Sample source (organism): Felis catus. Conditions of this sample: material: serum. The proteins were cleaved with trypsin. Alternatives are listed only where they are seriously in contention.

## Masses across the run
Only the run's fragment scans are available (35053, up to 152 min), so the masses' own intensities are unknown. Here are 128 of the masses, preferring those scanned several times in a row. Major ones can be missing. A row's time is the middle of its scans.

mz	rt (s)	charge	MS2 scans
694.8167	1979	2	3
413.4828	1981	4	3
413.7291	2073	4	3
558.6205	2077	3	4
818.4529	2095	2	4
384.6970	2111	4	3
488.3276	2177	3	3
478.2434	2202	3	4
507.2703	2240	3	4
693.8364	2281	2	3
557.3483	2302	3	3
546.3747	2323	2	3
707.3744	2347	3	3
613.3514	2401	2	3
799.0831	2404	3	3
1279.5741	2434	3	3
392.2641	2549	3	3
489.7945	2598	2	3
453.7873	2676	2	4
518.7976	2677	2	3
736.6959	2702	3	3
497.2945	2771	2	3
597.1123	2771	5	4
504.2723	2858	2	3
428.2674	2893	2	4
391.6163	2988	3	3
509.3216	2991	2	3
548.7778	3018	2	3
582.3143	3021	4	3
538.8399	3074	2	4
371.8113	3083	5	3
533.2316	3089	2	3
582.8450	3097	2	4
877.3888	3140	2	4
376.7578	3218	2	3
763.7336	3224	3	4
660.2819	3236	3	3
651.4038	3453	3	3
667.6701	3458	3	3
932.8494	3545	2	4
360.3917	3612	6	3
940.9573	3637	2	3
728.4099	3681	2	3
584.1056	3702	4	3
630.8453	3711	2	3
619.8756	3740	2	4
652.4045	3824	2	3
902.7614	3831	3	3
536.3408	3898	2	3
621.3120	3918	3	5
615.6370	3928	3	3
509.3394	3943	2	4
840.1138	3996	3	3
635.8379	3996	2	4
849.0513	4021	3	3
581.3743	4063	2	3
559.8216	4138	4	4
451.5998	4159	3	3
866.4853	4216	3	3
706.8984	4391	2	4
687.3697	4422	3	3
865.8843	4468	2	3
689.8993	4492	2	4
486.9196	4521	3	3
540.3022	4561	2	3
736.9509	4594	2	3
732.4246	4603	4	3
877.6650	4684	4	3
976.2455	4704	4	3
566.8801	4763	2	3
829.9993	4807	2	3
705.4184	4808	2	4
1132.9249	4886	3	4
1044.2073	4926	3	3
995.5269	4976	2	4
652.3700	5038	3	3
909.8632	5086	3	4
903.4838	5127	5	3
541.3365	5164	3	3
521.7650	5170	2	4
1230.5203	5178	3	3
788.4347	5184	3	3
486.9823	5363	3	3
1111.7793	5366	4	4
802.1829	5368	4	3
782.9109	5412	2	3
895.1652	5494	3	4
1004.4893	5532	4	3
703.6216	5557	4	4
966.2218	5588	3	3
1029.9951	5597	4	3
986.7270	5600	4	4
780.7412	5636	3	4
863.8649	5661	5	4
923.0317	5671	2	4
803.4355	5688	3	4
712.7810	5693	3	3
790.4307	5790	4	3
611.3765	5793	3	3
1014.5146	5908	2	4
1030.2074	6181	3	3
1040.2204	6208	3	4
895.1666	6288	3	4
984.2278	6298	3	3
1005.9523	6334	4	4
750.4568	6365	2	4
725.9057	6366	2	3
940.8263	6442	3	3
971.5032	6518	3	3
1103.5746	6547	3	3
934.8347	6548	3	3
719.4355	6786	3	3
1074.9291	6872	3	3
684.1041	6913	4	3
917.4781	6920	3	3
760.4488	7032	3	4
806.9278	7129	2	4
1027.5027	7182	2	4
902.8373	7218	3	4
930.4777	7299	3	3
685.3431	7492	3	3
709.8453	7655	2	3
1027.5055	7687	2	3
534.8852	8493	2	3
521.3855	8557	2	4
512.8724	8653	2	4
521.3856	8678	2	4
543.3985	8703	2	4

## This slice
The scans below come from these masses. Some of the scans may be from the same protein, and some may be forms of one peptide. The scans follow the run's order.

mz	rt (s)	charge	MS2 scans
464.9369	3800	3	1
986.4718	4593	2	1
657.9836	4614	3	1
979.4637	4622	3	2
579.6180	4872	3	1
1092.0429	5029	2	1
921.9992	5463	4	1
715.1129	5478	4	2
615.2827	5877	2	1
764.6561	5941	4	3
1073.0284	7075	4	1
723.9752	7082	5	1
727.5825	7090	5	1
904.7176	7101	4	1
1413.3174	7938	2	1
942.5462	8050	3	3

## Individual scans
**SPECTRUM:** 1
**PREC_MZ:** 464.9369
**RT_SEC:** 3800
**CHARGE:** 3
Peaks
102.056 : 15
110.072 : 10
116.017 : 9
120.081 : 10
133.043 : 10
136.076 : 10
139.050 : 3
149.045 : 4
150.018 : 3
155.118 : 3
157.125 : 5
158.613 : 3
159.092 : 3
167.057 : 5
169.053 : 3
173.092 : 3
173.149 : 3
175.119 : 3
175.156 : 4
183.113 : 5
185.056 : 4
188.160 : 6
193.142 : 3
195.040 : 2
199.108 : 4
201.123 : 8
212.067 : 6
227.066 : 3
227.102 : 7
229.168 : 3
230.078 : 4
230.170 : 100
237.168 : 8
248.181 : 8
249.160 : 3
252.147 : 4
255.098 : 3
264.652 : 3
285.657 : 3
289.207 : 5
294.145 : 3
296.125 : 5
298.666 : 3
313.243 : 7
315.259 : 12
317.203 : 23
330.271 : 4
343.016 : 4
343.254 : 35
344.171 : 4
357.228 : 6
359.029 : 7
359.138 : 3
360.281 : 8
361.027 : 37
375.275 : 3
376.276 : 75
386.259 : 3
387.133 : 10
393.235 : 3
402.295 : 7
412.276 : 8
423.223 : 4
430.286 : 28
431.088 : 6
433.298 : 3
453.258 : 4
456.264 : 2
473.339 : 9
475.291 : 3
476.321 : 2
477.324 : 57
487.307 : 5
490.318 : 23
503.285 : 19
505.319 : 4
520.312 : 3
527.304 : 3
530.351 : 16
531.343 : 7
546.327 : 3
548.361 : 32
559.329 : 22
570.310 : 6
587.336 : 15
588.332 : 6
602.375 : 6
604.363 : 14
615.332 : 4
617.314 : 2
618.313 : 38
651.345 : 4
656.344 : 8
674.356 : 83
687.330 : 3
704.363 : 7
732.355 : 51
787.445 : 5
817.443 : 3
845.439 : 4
Fragment ions:
m/z 133.043: imm(C(cam))
m/z 230.170: cleaved tag
m/z 315.259: a1
m/z 343.254: b1
m/z 376.276: y1
m/z 475.291: a2
m/z 477.324: y2
m/z 503.285: b2
m/z 530.351: y3-18
m/z 548.361: y3
m/z 618.313: b3
m/z 704.363: a4
m/z 732.355: b4
m/z 817.443: a5
m/z 845.439: b5
Best match: [+229.1629]-IC[+57.0215]DNLATK[+229.1629] (very strong)
Source protein: Vitamin D-binding protein (GC, A0ABI7XRM3)

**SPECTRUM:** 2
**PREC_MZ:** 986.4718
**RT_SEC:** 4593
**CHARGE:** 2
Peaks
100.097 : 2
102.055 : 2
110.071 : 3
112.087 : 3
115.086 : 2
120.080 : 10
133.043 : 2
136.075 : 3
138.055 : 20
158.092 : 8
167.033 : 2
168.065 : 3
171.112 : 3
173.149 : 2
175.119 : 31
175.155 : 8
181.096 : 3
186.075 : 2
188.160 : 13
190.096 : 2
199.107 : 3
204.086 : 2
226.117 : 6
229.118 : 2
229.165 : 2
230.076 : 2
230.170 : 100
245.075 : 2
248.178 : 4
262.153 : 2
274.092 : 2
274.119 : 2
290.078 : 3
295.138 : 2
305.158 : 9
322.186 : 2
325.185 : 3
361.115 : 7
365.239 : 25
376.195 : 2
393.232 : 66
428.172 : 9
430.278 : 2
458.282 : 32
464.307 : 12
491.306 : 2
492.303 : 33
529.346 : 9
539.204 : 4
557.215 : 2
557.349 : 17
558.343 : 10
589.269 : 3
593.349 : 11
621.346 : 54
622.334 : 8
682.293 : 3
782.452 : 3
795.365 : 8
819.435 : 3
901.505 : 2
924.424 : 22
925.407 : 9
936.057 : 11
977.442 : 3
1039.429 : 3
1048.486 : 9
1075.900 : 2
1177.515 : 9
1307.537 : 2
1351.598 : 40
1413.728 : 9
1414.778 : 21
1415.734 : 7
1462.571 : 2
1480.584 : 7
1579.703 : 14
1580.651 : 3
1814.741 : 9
Fragment ions:
m/z 102.055: imm(E)
m/z 112.087: imm(R-17)
m/z 120.080: imm(F)
m/z 133.043: imm(C(cam))
m/z 136.075: imm(Y)
m/z 158.092: y1-17
m/z 171.112: internal PT-28
m/z 175.119: y1
m/z 181.096: internal PT-18
m/z 199.107: internal PT
m/z 229.118: internal VE
m/z 230.076: internal ND
m/z 230.170: cleaved tag
m/z 245.075: internal DE
m/z 274.119: internal IC[+57.0215]
m/z 290.078: internal C[+57.0215]E
m/z 305.158: y2-17
m/z 322.186: y2
m/z 361.115: internal C[+57.0215]EA
m/z 365.239: a1
m/z 376.195: y3-17
m/z 393.232: b1
m/z 464.307: a2
m/z 492.303: b2
m/z 557.215: internal PTNDE
m/z 593.349: a3
m/z 621.346: b3
m/z 682.293: y5
m/z 819.435: b5
m/z 924.424: y7
m/z 1351.598: y11
m/z 1579.703: b11
Best match: [+229.1629]-YVEPTNDEIC[+57.0215]EAFR (very strong)
Source protein: Vitamin D-binding protein (GC, A0ABI7XRM3)

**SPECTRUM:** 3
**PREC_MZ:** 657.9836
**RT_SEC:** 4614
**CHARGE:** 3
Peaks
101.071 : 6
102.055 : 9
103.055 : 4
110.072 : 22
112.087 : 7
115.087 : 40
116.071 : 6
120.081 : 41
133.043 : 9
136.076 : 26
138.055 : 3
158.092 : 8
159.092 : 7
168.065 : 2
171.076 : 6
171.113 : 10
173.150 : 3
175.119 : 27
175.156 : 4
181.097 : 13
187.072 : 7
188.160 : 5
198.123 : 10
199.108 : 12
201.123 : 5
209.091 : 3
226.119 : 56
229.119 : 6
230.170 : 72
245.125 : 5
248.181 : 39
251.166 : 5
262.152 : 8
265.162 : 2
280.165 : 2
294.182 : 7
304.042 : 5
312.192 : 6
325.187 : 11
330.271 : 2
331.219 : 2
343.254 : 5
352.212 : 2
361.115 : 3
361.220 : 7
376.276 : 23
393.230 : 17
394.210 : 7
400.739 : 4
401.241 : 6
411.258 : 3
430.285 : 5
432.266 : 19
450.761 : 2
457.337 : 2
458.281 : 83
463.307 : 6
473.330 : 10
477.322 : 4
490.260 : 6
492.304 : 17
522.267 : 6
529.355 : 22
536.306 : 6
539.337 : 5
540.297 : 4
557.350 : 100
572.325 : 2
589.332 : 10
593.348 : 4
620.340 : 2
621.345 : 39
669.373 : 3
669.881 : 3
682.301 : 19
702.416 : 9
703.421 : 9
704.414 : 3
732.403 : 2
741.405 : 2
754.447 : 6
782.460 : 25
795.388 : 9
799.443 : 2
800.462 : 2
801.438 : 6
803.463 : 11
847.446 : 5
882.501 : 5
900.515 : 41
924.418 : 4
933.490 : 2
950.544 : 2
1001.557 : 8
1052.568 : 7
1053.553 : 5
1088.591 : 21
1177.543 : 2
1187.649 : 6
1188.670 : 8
The same neutral mass as scan 2, in a different charge state and at about the same time. Recurring here: that scan's b1, b2, b3, y1, y5 and y7.
Fragment ions:
m/z 102.055: imm(E)
m/z 112.087: imm(R-17)
m/z 120.081: imm(F)
m/z 133.043: imm(C(cam))
m/z 136.076: imm(Y)
m/z 158.092: y1-17
m/z 175.119: y1
m/z 230.170: cleaved tag
m/z 393.230: b1
m/z 492.304: b2
m/z 522.267: y4
m/z 593.348: a3
m/z 621.345: b3
m/z 682.301: y5
m/z 795.388: y6
m/z 801.438: b5-18
m/z 924.418: y7
m/z 933.490: b6
m/z 1177.543: b8
Best match: [+229.1629]-YVEPTNDEIC[+57.0215]EAFR (very strong)
Source protein: Vitamin D-binding protein (GC, A0ABI7XRM3)

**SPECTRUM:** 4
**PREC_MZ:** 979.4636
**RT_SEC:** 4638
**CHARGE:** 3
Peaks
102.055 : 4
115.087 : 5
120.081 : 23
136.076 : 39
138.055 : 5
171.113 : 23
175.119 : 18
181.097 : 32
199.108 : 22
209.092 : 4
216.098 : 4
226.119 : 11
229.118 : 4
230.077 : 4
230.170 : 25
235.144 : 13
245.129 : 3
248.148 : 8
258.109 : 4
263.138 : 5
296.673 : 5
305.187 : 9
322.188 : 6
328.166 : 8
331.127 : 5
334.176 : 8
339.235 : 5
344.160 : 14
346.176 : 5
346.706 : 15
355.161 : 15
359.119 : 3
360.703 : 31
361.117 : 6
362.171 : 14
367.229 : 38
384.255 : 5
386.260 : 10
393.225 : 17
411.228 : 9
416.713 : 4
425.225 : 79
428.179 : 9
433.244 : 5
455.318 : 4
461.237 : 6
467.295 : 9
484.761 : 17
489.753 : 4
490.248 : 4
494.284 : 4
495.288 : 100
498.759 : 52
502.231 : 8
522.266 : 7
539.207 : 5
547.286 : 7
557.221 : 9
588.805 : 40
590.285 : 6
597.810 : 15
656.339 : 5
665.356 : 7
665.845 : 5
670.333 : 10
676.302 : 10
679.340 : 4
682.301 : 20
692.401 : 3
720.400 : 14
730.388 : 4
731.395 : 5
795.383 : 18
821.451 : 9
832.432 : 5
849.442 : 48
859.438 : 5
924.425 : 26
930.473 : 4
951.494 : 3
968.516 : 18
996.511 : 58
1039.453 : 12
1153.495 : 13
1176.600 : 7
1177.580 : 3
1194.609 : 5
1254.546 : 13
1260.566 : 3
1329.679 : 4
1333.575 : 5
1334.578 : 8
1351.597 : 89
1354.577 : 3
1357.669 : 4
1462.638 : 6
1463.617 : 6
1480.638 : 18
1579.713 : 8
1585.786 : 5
Compared with scan 2, the neutral mass is about 964.44 Da heavier. Shared peaks include that scan's y1, y2, y5, y7 and y11. Moved by the same mass: scan 2's b1 to 1357.669 (b9 here), b3 to 1585.786 (b11 here).
Fragment ions:
m/z 102.055: imm(E)
m/z 120.081: imm(F)
m/z 136.076: imm(Y)
m/z 171.113: internal PT-28
m/z 175.119: y1
m/z 181.097: internal PT-18
m/z 199.108: internal PT
m/z 216.098: internal TN
m/z 226.119: internal QP
m/z 229.118: internal VE
m/z 230.077: internal ND
m/z 230.170: cleaved tag
m/z 235.144: internal YV-28
m/z 245.129: internal FP
m/z 248.148: b2^2
m/z 258.109: internal QE
m/z 263.138: internal YV
m/z 296.673: b3^2
m/z 322.188: y2
m/z 328.166: internal FPT-18
m/z 331.127: internal TND
m/z 339.235: a1
m/z 344.160: internal PTY-18
m/z 346.176: internal FPT
m/z 355.161: internal PQE
m/z 359.119: internal NDE
m/z 360.703: b4^2
m/z 361.117: internal C[+57.0215]EA
m/z 362.171: internal PTY
m/z 367.229: b1
m/z 393.225: y3
m/z 416.713: b5-17^2
m/z 425.225: b5^2
m/z 428.179: internal PTND
m/z 461.237: internal PTYV
m/z 467.295: a2
m/z 489.753: b6-18^2
m/z 490.248: b6-17^2
m/z 495.288: b2
m/z 498.759: b6^2
m/z 502.231: internal PQEF
m/z 522.266: y4
m/z 547.286: b7^2
m/z 557.221: internal PTNDE
m/z 588.805: b8-18^2
m/z 590.285: internal PTYVE
m/z 597.810: b8^2
m/z 670.333: b9-18^2
m/z 676.302: y11^2
m/z 679.340: b9^2
m/z 682.301: y5
m/z 692.401: a4
m/z 720.400: b4
m/z 795.383: y6
m/z 821.451: a5
m/z 849.442: b5
m/z 924.425: y7
m/z 968.516: a6
m/z 996.511: b6
m/z 1039.453: y8
m/z 1153.495: y9
m/z 1176.600: b8-18
m/z 1177.580: b8-17
m/z 1194.609: b8
m/z 1254.546: y10
m/z 1329.679: a9
m/z 1333.575: y11-18
m/z 1334.578: y11-17
m/z 1351.597: y11
m/z 1357.669: b9
m/z 1462.638: y12-18
m/z 1463.617: y12-17
m/z 1480.638: y12
m/z 1579.713: y13
m/z 1585.786: b11
Best match: [+229.1629]-HQPQEFPTYVEPTNDEIC[+57.0215]EAFR (very strong)
Source protein: Vitamin D-binding protein (GC, A0ABI7XRM3)

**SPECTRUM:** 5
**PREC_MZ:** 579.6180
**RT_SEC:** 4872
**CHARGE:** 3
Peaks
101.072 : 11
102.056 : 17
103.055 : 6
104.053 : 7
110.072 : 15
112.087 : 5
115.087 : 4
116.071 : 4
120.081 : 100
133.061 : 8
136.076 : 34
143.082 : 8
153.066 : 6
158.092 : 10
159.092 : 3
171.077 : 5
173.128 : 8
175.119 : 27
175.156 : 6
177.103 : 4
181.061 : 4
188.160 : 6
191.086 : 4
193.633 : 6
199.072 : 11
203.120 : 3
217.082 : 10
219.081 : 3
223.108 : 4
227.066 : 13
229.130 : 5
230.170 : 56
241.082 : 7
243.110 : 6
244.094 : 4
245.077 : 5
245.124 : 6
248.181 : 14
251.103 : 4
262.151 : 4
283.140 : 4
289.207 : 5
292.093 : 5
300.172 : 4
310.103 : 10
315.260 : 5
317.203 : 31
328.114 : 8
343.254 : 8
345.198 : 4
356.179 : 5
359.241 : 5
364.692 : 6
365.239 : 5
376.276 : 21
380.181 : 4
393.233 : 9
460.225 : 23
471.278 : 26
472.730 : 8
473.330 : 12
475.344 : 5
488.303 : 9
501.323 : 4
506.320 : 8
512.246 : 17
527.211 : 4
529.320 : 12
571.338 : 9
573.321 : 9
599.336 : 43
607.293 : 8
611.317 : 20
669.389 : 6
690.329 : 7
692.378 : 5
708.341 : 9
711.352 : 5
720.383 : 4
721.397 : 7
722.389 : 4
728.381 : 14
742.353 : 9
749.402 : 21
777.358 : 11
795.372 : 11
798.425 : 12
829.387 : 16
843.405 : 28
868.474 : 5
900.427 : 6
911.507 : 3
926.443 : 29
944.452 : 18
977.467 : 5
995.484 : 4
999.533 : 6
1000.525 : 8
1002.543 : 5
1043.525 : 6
Fragment ions:
m/z 104.053: imm(M)
m/z 112.087: imm(R-17)
m/z 120.081: imm(F)
m/z 136.076: imm(Y)
m/z 158.092: y1-17
m/z 175.119: y1
m/z 230.170: cleaved tag
m/z 245.124: y2-17
m/z 262.151: y2
m/z 317.203: a1
m/z 345.198: b1
m/z 460.225: b2
m/z 512.246: y4
m/z 607.293: b3
m/z 611.317: y5
m/z 690.329: b4-18
m/z 708.341: b4
m/z 742.353: y6
m/z 777.358: b5-18
m/z 795.372: b5
m/z 829.387: y7
m/z 995.484: b7
Best match: [+229.1629]-DDFTSLSMVSYSR (very strong)
Source protein: Vitamin D-binding protein (GC, A0ABI7XRM3)

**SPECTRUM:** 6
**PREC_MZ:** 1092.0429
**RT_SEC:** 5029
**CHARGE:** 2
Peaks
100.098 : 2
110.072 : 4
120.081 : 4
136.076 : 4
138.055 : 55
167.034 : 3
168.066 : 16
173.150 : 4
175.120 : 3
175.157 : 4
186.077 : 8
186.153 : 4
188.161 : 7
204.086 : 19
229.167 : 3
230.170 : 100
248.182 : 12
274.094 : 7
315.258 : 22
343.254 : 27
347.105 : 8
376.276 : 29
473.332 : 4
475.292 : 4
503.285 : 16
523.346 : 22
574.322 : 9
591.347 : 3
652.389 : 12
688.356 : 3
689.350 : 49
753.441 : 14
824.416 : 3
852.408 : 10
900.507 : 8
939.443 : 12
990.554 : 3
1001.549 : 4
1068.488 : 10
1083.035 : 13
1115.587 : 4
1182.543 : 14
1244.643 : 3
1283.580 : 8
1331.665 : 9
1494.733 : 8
Fragment ions:
m/z 120.081: imm(F)
m/z 136.076: imm(Y)
m/z 230.170: cleaved tag
m/z 315.258: a1
m/z 343.254: b1
m/z 347.105: internal C[+57.0215]AD
m/z 376.276: y1
m/z 475.292: a2
m/z 503.285: b2
m/z 523.346: y2
m/z 574.322: b3
m/z 652.389: y3
m/z 689.350: b4
m/z 753.441: y4
m/z 824.416: a5
m/z 852.408: b5
m/z 900.507: y5
m/z 939.443: b6
m/z 1001.549: y6
m/z 1068.488: b7
m/z 1083.035: parent-18^2
m/z 1115.587: y7
m/z 1182.543: b8
m/z 1244.643: y8
m/z 1283.580: b9
m/z 1331.665: y9
m/z 1494.733: y10
Best match: [+229.1629]-LC[+57.0215]ADYSENTFTEFK[+229.1629] (very strong)
Source protein: Vitamin D-binding protein (GC, A0ABI7XRM3)

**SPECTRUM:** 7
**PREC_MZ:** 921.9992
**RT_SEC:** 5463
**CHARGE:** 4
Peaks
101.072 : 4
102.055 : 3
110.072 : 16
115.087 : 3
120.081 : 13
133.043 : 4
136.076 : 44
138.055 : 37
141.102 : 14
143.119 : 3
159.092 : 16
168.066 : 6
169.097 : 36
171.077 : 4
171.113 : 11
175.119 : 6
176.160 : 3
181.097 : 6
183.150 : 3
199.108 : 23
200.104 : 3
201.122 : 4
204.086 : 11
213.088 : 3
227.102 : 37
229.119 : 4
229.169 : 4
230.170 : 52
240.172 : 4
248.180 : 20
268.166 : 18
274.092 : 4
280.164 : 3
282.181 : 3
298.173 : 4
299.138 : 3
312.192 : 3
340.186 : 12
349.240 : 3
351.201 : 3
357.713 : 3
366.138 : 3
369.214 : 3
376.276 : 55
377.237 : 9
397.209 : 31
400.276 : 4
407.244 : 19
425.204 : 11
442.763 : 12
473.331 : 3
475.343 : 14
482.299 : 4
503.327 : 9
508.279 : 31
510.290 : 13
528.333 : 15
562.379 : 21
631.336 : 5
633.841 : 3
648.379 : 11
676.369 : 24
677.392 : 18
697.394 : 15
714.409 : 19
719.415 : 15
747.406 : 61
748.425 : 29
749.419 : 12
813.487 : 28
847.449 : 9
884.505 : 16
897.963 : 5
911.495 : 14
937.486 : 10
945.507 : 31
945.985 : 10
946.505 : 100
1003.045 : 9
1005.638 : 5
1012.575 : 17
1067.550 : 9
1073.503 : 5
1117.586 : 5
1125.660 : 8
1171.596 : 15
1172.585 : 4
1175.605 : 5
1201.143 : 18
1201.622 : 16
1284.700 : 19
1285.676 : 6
Fragment ions:
m/z 101.072: imm(Q)
m/z 102.055: imm(E)
m/z 120.081: imm(F)
m/z 133.043: imm(C(cam))
m/z 230.170: cleaved tag
m/z 268.166: internal PAV
m/z 282.181: internal LPA
m/z 312.192: internal LPT
m/z 340.186: internal PEL
m/z 349.240: a1
m/z 369.214: internal LPTG
m/z 376.276: y1
m/z 377.237: b1
m/z 397.209: internal PAVE
m/z 425.204: internal PTPE
m/z 503.327: y5^2
m/z 508.279: b2
m/z 510.290: internal PAVEL
m/z 631.336: y13^3
m/z 648.379: y4
m/z 676.369: b4
m/z 697.394: y8^2
m/z 719.415: a5
m/z 747.406: b5
m/z 847.449: y11^2
m/z 897.963: y12^2
m/z 937.486: y13-18^2
m/z 945.507: b7
m/z 946.505: y13^2
m/z 1003.045: y14^2
m/z 1005.638: y5
m/z 1067.550: y15^2
m/z 1171.596: b9
m/z 1201.143: y18^2
m/z 1284.700: b10
Best match: [+229.1629]-FMPAAPTPELPAVELPTGQDLC[+57.0215]DK[+229.1629]GNTK[+229.1629] (very strong)
Source protein: Vitamin D-binding protein (GC, A0ABI7XRM3)

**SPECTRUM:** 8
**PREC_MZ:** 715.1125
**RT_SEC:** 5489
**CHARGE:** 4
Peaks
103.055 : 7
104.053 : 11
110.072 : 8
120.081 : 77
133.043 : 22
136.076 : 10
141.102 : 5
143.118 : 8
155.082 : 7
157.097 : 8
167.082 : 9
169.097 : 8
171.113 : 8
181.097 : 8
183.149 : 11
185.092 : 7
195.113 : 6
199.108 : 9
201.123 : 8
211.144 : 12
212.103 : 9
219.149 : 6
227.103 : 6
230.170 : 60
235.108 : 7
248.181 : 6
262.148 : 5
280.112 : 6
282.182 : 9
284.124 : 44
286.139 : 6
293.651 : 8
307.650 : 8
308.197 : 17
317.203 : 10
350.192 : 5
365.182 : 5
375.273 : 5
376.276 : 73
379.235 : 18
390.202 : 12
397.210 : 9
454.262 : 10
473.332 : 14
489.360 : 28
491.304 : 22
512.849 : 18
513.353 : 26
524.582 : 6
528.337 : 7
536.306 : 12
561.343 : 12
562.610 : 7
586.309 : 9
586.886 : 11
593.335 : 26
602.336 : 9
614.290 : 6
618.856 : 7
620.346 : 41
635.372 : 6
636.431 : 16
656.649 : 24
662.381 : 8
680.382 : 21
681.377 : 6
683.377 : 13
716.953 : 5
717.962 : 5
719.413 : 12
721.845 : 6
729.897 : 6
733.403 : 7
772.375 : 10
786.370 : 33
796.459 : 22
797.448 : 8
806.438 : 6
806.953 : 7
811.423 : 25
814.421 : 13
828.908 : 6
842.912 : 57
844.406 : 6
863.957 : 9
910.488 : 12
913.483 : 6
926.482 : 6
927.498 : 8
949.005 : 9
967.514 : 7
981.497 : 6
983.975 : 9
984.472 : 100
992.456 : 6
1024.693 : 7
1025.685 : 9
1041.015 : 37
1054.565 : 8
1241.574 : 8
Fragment ions:
m/z 104.053: imm(M)
m/z 120.081: imm(F)
m/z 133.043: imm(C(cam))
m/z 136.076: imm(Y)
m/z 230.170: cleaved tag
m/z 286.139: internal SPT
m/z 317.203: b1
m/z 376.276: y1
m/z 489.360: y2
m/z 636.431: y3
m/z 680.382: b4
m/z 796.459: y4
m/z 811.423: b5
m/z 910.488: b6
m/z 967.514: b7
Best match: [+229.1629]-SYLSMVGSC[+57.0215]C[+57.0215]TSP[+15.9949]SPTVC[+57.0215]FLK[+229.1629] via the M+2 peak (weak); alternatively [+229.1629]-SYLSMVGSC[+57.0215]C[+57.0215]TSPSP[+15.9949]TVC[+57.0215]FLK[+229.1629] via the M+2 peak (weak)
The peaks do not settle the modification site.
Source protein: Vitamin D-binding protein (GC, A0ABI7XRM3), if the peptide is right

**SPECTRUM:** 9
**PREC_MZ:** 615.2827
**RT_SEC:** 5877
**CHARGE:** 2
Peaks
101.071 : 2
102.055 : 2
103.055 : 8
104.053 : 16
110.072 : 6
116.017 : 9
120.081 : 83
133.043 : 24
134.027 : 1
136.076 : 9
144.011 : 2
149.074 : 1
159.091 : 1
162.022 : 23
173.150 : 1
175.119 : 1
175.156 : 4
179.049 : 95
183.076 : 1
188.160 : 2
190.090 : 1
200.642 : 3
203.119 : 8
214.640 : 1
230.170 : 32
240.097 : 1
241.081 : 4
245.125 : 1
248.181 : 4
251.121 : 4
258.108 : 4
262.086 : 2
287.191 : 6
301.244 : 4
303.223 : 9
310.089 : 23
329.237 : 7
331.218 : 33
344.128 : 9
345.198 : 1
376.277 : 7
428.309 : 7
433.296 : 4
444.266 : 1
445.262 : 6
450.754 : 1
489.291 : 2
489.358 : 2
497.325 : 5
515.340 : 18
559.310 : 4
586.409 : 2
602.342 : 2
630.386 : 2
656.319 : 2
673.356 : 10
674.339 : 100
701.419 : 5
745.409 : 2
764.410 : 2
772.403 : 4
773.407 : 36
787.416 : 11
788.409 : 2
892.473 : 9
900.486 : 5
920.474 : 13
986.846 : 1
Fragment ions:
m/z 104.053: imm(M)
m/z 120.081: imm(F)
m/z 133.043: imm(C(cam))
m/z 179.049: y1
m/z 230.170: cleaved tag
m/z 303.223: a1
m/z 310.089: y2
m/z 331.218: b1
m/z 344.128: internal PMD
m/z 559.310: b3
m/z 674.339: b4
m/z 745.409: a5
m/z 773.407: b5
m/z 920.474: b6
Best match: [+229.1629]-TPMDVFMC[+57.0215] (very strong)
Source protein: Vitamin D-binding protein (GC, A0ABI7XRM3)

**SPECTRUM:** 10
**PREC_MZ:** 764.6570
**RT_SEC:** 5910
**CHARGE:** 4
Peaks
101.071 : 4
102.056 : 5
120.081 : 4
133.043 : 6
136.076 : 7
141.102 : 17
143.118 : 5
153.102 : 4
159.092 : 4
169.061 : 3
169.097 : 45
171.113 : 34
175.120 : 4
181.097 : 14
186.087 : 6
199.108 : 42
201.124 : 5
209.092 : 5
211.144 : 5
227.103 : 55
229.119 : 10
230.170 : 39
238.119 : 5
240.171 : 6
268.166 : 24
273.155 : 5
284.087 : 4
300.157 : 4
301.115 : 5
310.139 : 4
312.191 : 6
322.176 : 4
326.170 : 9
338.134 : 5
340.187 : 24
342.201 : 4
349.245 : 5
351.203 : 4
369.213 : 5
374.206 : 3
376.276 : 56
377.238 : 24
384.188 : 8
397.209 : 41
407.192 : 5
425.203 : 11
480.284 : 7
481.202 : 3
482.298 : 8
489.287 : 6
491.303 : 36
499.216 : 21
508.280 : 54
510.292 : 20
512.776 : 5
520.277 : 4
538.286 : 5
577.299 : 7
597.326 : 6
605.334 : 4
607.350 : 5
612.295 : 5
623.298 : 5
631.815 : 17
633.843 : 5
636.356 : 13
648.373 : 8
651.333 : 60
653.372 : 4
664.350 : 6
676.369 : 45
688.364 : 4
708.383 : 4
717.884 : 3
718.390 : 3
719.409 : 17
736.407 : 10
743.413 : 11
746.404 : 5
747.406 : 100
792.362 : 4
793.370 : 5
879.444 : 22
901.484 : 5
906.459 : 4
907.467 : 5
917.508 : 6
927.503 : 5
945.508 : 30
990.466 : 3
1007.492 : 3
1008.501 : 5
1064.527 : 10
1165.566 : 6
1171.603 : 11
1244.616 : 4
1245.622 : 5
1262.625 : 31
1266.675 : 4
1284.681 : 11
Against scan 7, the neutral mass is about 629.37 Da lighter. Shared peaks include that scan's b1, b2, b4, b5, b7, b9, b10 and y1. Moved by the same mass, divided by the ion's charge: scan 7's y13^2 to 631.815 (y9^2 here), y14^2 to 688.364 (y10^2 here).
Fragment ions:
m/z 101.071: imm(Q)
m/z 102.056: imm(E)
m/z 120.081: imm(F)
m/z 133.043: imm(C(cam))
m/z 141.102: internal PA-28
m/z 143.118: internal AV-28
m/z 169.097: internal PA
m/z 171.113: internal AV
m/z 181.097: internal PT-18
m/z 186.087: internal GQ
m/z 199.108: internal PT
m/z 201.124: internal VE-28
m/z 209.092: internal PE-18
m/z 211.144: internal LP
m/z 227.103: internal PE
m/z 229.119: internal VE
m/z 230.170: cleaved tag
m/z 268.166: internal PAV
m/z 300.157: internal AVE
m/z 301.115: internal GQD
m/z 312.191: internal LPT
m/z 322.176: internal PEL-18
m/z 326.170: y3^2
m/z 340.187: internal PEL
m/z 342.201: internal VEL
m/z 349.245: a1
m/z 369.213: internal LPTG
m/z 376.276: y1
m/z 377.238: b1
m/z 384.188: internal PTGQ
m/z 397.209: internal PAVE
m/z 425.203: internal PTPE
m/z 480.284: a2
m/z 491.303: y2
m/z 499.216: internal PTGQD
m/z 508.280: b2
m/z 510.292: internal PAVEL
m/z 538.286: internal PTPEL
m/z 605.334: b3
m/z 612.295: internal PTGQDL
m/z 623.298: y9-17^2
m/z 631.815: y9^2
m/z 648.373: a4
m/z 651.333: y3
m/z 676.369: b4
m/z 688.364: y10^2
m/z 719.409: a5
m/z 746.404: y4-18
m/z 747.406: b5
m/z 879.444: y5
m/z 917.508: a7
m/z 927.503: b7-18
m/z 945.508: b7
m/z 1064.527: y7
m/z 1165.566: y8
m/z 1171.603: b9
m/z 1244.616: y9-18
m/z 1245.622: y9-18 iso1
m/z 1262.625: y9
m/z 1266.675: b10-18
m/z 1284.681: b10
Best match: [+229.1629]-FMPAAPTPELPAVELPTGQDLC[+57.0215]DK[+229.1629] (very strong)
Source protein: Vitamin D-binding protein (GC, A0ABI7XRM3)

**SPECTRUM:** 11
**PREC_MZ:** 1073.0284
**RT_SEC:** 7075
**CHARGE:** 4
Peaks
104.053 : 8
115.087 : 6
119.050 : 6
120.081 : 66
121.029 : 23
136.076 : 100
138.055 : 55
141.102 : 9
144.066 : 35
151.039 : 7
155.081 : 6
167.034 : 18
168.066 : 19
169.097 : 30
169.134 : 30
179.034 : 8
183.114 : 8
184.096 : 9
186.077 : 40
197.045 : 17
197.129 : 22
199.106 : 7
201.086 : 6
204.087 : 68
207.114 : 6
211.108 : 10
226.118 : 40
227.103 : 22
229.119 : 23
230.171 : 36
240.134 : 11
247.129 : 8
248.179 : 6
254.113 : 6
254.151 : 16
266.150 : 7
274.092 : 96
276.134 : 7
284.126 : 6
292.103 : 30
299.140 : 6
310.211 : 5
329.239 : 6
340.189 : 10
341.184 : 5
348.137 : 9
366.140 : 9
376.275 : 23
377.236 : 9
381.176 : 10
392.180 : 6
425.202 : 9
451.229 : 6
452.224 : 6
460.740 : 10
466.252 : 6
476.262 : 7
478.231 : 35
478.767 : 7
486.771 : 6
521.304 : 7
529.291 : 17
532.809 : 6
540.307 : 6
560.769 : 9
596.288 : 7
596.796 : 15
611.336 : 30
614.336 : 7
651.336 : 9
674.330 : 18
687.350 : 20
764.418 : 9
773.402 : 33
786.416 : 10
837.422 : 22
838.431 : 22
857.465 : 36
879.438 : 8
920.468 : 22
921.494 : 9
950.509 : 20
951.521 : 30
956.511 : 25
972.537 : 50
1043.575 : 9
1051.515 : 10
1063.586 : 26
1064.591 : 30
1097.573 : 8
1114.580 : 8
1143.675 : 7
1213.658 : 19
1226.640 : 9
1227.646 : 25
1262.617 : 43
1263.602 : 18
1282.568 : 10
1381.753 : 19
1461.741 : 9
Fragment ions:
m/z 104.053: imm(M)
m/z 120.081: imm(F)
m/z 136.076: imm(Y)
m/z 230.171: cleaved tag
m/z 240.134: internal PAA
m/z 376.275: y1
m/z 425.202: internal PTPE
m/z 651.336: y3
m/z 674.330: b4
m/z 764.418: y4
m/z 773.402: b5
m/z 879.438: y5
m/z 920.468: b6
m/z 1051.515: b7
m/z 1097.573: y18-18^2
m/z 1262.617: y9
m/z 1282.568: b9
Best match: [+229.1629]-TPMDVFMC[+57.0215]AYFM[+15.9949]PAAPTPELPAVELPTGQDLC[+57.0215]DK[+229.1629] via the M+2 peak (moderate); alternatively [+229.1629]-TPMDVFMC[+57.0215]AYFMPAAPTP[+15.9949]ELPAVELPTGQDLC[+57.0215]DK[+229.1629] via the M+2 peak (very weak); alternatively [+229.1629]-TPMDVFMC[+57.0215]AYFMPAAPTPELP[+15.9949]AVELPTGQDLC[+57.0215]DK[+229.1629] via the M+2 peak (very weak)
The peaks do not settle the modification site.
Source protein: Vitamin D-binding protein (GC, A0ABI7XRM3), if the peptide is right

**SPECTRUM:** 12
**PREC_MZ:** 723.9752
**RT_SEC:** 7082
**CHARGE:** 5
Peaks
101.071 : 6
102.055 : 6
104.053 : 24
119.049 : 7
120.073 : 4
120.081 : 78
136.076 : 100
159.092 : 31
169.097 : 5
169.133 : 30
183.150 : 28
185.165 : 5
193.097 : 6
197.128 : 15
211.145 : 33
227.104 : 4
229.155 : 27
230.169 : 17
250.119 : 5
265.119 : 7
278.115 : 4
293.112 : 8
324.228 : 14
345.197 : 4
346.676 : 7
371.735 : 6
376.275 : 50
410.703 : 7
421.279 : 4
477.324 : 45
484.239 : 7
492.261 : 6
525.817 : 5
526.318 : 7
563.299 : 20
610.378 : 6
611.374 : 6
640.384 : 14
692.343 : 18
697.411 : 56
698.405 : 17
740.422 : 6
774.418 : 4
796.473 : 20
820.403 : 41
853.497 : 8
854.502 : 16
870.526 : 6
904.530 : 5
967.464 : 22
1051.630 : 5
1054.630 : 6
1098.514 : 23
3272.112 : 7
Fragment ions:
m/z 101.071: imm(Q)
m/z 102.055: imm(E)
m/z 104.053: imm(M)
m/z 120.081: imm(F)
m/z 136.076: imm(Y)
m/z 169.097: internal AP
m/z 183.150: internal PL-28
m/z 211.145: internal PL
m/z 230.169: cleaved tag
m/z 250.119: internal NY-28
m/z 265.119: internal YT
m/z 278.115: internal NY
m/z 293.112: internal YE
m/z 324.228: internal LPL
m/z 345.197: b1
m/z 376.275: y1
m/z 421.279: internal PLPL
m/z 477.324: y2
m/z 492.261: b2
m/z 563.299: b3
m/z 640.384: y3
m/z 692.343: b4
m/z 697.411: y4
m/z 796.473: y5
m/z 820.403: b5
m/z 967.464: b6
m/z 1098.514: b7
Best match: [+229.1629]-DFAEQFMYEYSINYGQAPLPLLVGYTK[+229.1629] (strong)
Source protein: Vitamin D-binding protein (GC, A0ABI7XRM3)

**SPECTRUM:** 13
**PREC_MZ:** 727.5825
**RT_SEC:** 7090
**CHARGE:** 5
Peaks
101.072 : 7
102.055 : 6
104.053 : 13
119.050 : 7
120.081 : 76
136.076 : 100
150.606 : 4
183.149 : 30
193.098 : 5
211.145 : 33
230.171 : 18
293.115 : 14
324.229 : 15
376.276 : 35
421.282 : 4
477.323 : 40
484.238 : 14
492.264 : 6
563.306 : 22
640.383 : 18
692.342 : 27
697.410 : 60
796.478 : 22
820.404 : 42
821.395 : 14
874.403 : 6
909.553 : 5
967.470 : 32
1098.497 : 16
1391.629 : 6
Fragment ions:
m/z 101.072: imm(Q)
m/z 102.055: imm(E)
m/z 104.053: imm(M)
m/z 120.081: imm(F)
m/z 136.076: imm(Y)
m/z 183.149: internal PL-28
m/z 211.145: internal PL
m/z 230.171: cleaved tag
m/z 293.115: internal YE
m/z 324.229: internal LPL
m/z 376.276: y1
m/z 421.282: internal PLPL
m/z 477.323: y2
m/z 492.264: b2
m/z 563.306: b3
m/z 640.383: y3
m/z 692.342: b4
m/z 697.410: y4
m/z 796.478: y5
m/z 820.404: b5
m/z 909.553: y6
m/z 967.470: b6
Best match: [+229.1629]-DFAEQFM[+15.9949]YEYSINYGQAPLPLLVGYTK[+229.1629] via the M+2 peak (weak); alternatively [+229.1629]-DFAEQFMYEYSINYGQAP[+15.9949]LPLLVGYTK[+229.1629] via the M+2 peak (very weak); alternatively [+229.1629]-DFAEQFMYEYSINYGQAPLP[+15.9949]LLVGYTK[+229.1629] via the M+2 peak (very weak)
The peaks do not settle the modification site.
Source protein: Vitamin D-binding protein (GC, A0ABI7XRM3)

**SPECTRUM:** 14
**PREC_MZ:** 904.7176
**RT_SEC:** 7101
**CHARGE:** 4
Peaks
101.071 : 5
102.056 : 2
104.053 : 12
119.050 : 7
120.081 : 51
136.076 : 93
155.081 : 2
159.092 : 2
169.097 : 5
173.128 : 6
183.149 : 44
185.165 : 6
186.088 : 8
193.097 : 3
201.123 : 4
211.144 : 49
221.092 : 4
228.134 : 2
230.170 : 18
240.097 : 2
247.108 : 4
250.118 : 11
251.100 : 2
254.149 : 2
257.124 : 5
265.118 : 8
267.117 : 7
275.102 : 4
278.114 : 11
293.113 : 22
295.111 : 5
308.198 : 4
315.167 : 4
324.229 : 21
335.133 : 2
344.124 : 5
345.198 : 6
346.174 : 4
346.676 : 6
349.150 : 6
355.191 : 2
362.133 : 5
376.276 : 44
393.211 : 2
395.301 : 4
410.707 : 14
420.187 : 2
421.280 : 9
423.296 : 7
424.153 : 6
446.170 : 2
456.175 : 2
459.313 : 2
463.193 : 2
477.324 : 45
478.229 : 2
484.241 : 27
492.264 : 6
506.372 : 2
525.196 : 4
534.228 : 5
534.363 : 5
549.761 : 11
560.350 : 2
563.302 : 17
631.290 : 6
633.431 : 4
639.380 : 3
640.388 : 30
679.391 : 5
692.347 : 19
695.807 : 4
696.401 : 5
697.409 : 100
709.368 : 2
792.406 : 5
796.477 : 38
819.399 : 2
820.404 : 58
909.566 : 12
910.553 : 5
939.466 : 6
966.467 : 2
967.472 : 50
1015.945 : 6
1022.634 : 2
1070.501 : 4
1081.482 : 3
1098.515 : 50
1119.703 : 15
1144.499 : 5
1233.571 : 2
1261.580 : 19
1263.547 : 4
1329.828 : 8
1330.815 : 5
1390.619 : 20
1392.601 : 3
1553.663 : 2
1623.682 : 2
Same neutral mass as scan 12, in a different charge state and at about the same time. Shared peaks include that scan's b5, b6, b7, y1, y2, y3, y4 and y5.
Fragment ions:
m/z 101.071: imm(Q)
m/z 102.056: imm(E)
m/z 104.053: imm(M)
m/z 120.081: imm(F)
m/z 136.076: imm(Y)
m/z 169.097: internal AP
m/z 173.128: internal SI-28
m/z 183.149: internal PL-28
m/z 186.088: internal GQ
m/z 193.097: internal YG-28
m/z 201.123: internal SI
m/z 211.144: internal PL
m/z 221.092: internal YG
m/z 228.134: internal IN
m/z 230.170: cleaved tag
m/z 247.108: internal YT-18
m/z 250.118: internal NY-28
m/z 257.124: internal GQA
m/z 265.118: internal YT
m/z 267.117: internal MY-28
m/z 275.102: internal YE-18
m/z 278.114: internal NY
m/z 293.113: internal YE
m/z 295.111: internal MY
m/z 308.198: internal PLP
m/z 315.167: internal SIN
m/z 324.229: internal LPL
m/z 335.133: internal NYG
m/z 345.198: b1
m/z 349.150: internal YGQ
m/z 376.276: y1
m/z 420.187: internal YGQA
m/z 421.280: internal PLPL
m/z 423.296: internal PLLV
m/z 424.153: internal MYE
m/z 456.175: internal YEY
m/z 459.313: y2-18
m/z 463.193: internal NYGQ
m/z 477.324: y2
m/z 478.229: internal YSIN
m/z 492.264: b2
m/z 534.363: internal PLPLL
m/z 560.350: y8^2
m/z 563.302: b3
m/z 633.431: internal PLPLLV
m/z 640.388: y3
m/z 679.391: y4-18
m/z 692.347: b4
m/z 697.409: y4
m/z 792.406: a5
m/z 796.477: y5
m/z 820.404: b5
m/z 909.566: y6
m/z 967.472: b6
m/z 1022.634: y7
m/z 1081.482: b7-17
m/z 1098.515: b7
m/z 1119.703: y8
m/z 1261.580: b8
m/z 1329.828: y10
m/z 1390.619: b9
m/z 1553.663: b10
m/z 1623.682: b11-17
Best match: [+229.1629]-DFAEQFMYEYSINYGQAPLPLLVGYTK[+229.1629] (very strong)
Source protein: Vitamin D-binding protein (GC, A0ABI7XRM3)

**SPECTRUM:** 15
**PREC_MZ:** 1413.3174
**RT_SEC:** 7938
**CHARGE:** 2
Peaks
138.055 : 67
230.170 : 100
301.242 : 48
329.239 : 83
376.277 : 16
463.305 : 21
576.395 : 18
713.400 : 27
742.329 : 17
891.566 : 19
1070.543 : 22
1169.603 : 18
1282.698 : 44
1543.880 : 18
Fragment ions:
m/z 230.170: cleaved tag
m/z 301.242: a1
m/z 329.239: b1
m/z 376.277: y1
m/z 463.305: y2
m/z 576.395: y3
m/z 713.400: b5
m/z 891.566: y6
m/z 1070.543: b8
m/z 1169.603: b9
m/z 1282.698: b10
m/z 1543.880: y12
Best match: [+229.1629]-VPTADLEDVLPLAEEITTILSK[+229.1629] (strong)
Source protein: Vitamin D-binding protein (GC, A0ABI7XRM3)

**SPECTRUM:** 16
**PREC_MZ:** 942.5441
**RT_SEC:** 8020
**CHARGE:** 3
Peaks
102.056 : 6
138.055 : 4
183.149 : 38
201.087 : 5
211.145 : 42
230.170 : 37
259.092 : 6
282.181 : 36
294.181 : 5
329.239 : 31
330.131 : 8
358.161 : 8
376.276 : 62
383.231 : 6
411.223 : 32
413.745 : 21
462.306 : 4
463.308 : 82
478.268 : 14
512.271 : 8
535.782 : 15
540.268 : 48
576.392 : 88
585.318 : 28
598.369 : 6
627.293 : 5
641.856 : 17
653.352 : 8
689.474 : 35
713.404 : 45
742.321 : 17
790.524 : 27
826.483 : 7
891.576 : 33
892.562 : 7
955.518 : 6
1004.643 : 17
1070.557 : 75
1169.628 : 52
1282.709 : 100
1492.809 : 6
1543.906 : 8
Same neutral mass as scan 15, at another charge. Shared peaks include scan 15's b8, b9, b10, y1, y2, y3, y6 and y12.
Fragment ions:
m/z 102.056: imm(E)
m/z 183.149: internal LP-28
m/z 201.087: internal AE
m/z 211.145: internal LP
m/z 230.170: cleaved tag
m/z 259.092: internal EE
m/z 282.181: internal PLA
m/z 329.239: b1
m/z 330.131: internal AEE
m/z 358.161: internal DLE
m/z 376.276: y1
m/z 411.223: internal PLAE
m/z 463.308: y2
m/z 540.268: internal PLAEE
m/z 576.392: y3
m/z 598.369: b4
m/z 653.352: internal PLAEEI
m/z 689.474: y4
m/z 713.404: b5
m/z 790.524: y5
m/z 826.483: b6
m/z 891.576: y6
m/z 955.518: b7
m/z 1004.643: y7
m/z 1070.557: b8
m/z 1169.628: b9
m/z 1282.709: b10
m/z 1543.906: y12
Best match: [+229.1629]-VPTADLEDVLPLAEEITTILSK[+229.1629] (very strong)
Source protein: Vitamin D-binding protein (GC, A0ABI7XRM3)

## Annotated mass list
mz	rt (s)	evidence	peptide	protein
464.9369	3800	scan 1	[+229.1629]-IC[+57.0215]DNLATK[+229.1629]	Vitamin D-binding protein (A0ABI7XRM3)
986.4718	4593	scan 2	[+229.1629]-YVEPTNDEIC[+57.0215]EAFR	Vitamin D-binding protein (A0ABI7XRM3)
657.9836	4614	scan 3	[+229.1629]-YVEPTNDEIC[+57.0215]EAFR	Vitamin D-binding protein (A0ABI7XRM3)
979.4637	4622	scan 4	[+229.1629]-HQPQEFPTYVEPTNDEIC[+57.0215]EAFR	Vitamin D-binding protein (A0ABI7XRM3)
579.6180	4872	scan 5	[+229.1629]-DDFTSLSMVSYSR	Vitamin D-binding protein (A0ABI7XRM3)
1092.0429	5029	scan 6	[+229.1629]-LC[+57.0215]ADYSENTFTEFK[+229.1629]	Vitamin D-binding protein (A0ABI7XRM3)
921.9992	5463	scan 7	[+229.1629]-FMPAAPTPELPAVELPTGQDLC[+57.0215]DK[+229.1629]GNTK[+229.1629]	Vitamin D-binding protein (A0ABI7XRM3)
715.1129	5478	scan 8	[+229.1629]-SYLSMVGSC[+57.0215]C[+57.0215]TSP[+15.9949]SPTVC[+57.0215]FLK[+229.1629] via the M+2 peak (only a guess)	Vitamin D-binding protein (A0ABI7XRM3), if the peptide is right
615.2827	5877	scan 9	[+229.1629]-TPMDVFMC[+57.0215]	Vitamin D-binding protein (A0ABI7XRM3)
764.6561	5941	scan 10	[+229.1629]-FMPAAPTPELPAVELPTGQDLC[+57.0215]DK[+229.1629]	Vitamin D-binding protein (A0ABI7XRM3)
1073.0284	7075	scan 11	[+229.1629]-TPMDVFMC[+57.0215]AYFM[+15.9949]PAAPTPELPAVELPTGQDLC[+57.0215]DK[+229.1629] via the M+2 peak (uncertain)	Vitamin D-binding protein (A0ABI7XRM3), if the peptide is right
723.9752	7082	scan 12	[+229.1629]-DFAEQFMYEYSINYGQAPLPLLVGYTK[+229.1629]	Vitamin D-binding protein (A0ABI7XRM3)
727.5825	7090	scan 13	[+229.1629]-DFAEQFM[+15.9949]YEYSINYGQAPLPLLVGYTK[+229.1629] via the M+2 peak (site uncertain)	Vitamin D-binding protein (A0ABI7XRM3)
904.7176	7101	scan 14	[+229.1629]-DFAEQFMYEYSINYGQAPLPLLVGYTK[+229.1629]	Vitamin D-binding protein (A0ABI7XRM3)
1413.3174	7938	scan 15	[+229.1629]-VPTADLEDVLPLAEEITTILSK[+229.1629]	Vitamin D-binding protein (A0ABI7XRM3)
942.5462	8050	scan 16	[+229.1629]-VPTADLEDVLPLAEEITTILSK[+229.1629]	Vitamin D-binding protein (A0ABI7XRM3)

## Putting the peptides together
- Scans 1, 2, 3, 4, 5, 6, 7, 9, 10, 12, 13, 14, 15 and 16: 10 peptides of Vitamin D-binding protein (GC, A0ABI7XRM3). These scans cover residues 38-50, 128-149, 154-180, 243-264, 285-292, 304-311, 314-341 and 406-419 of its 474 residues. Scans 8 and 11 may belong here too.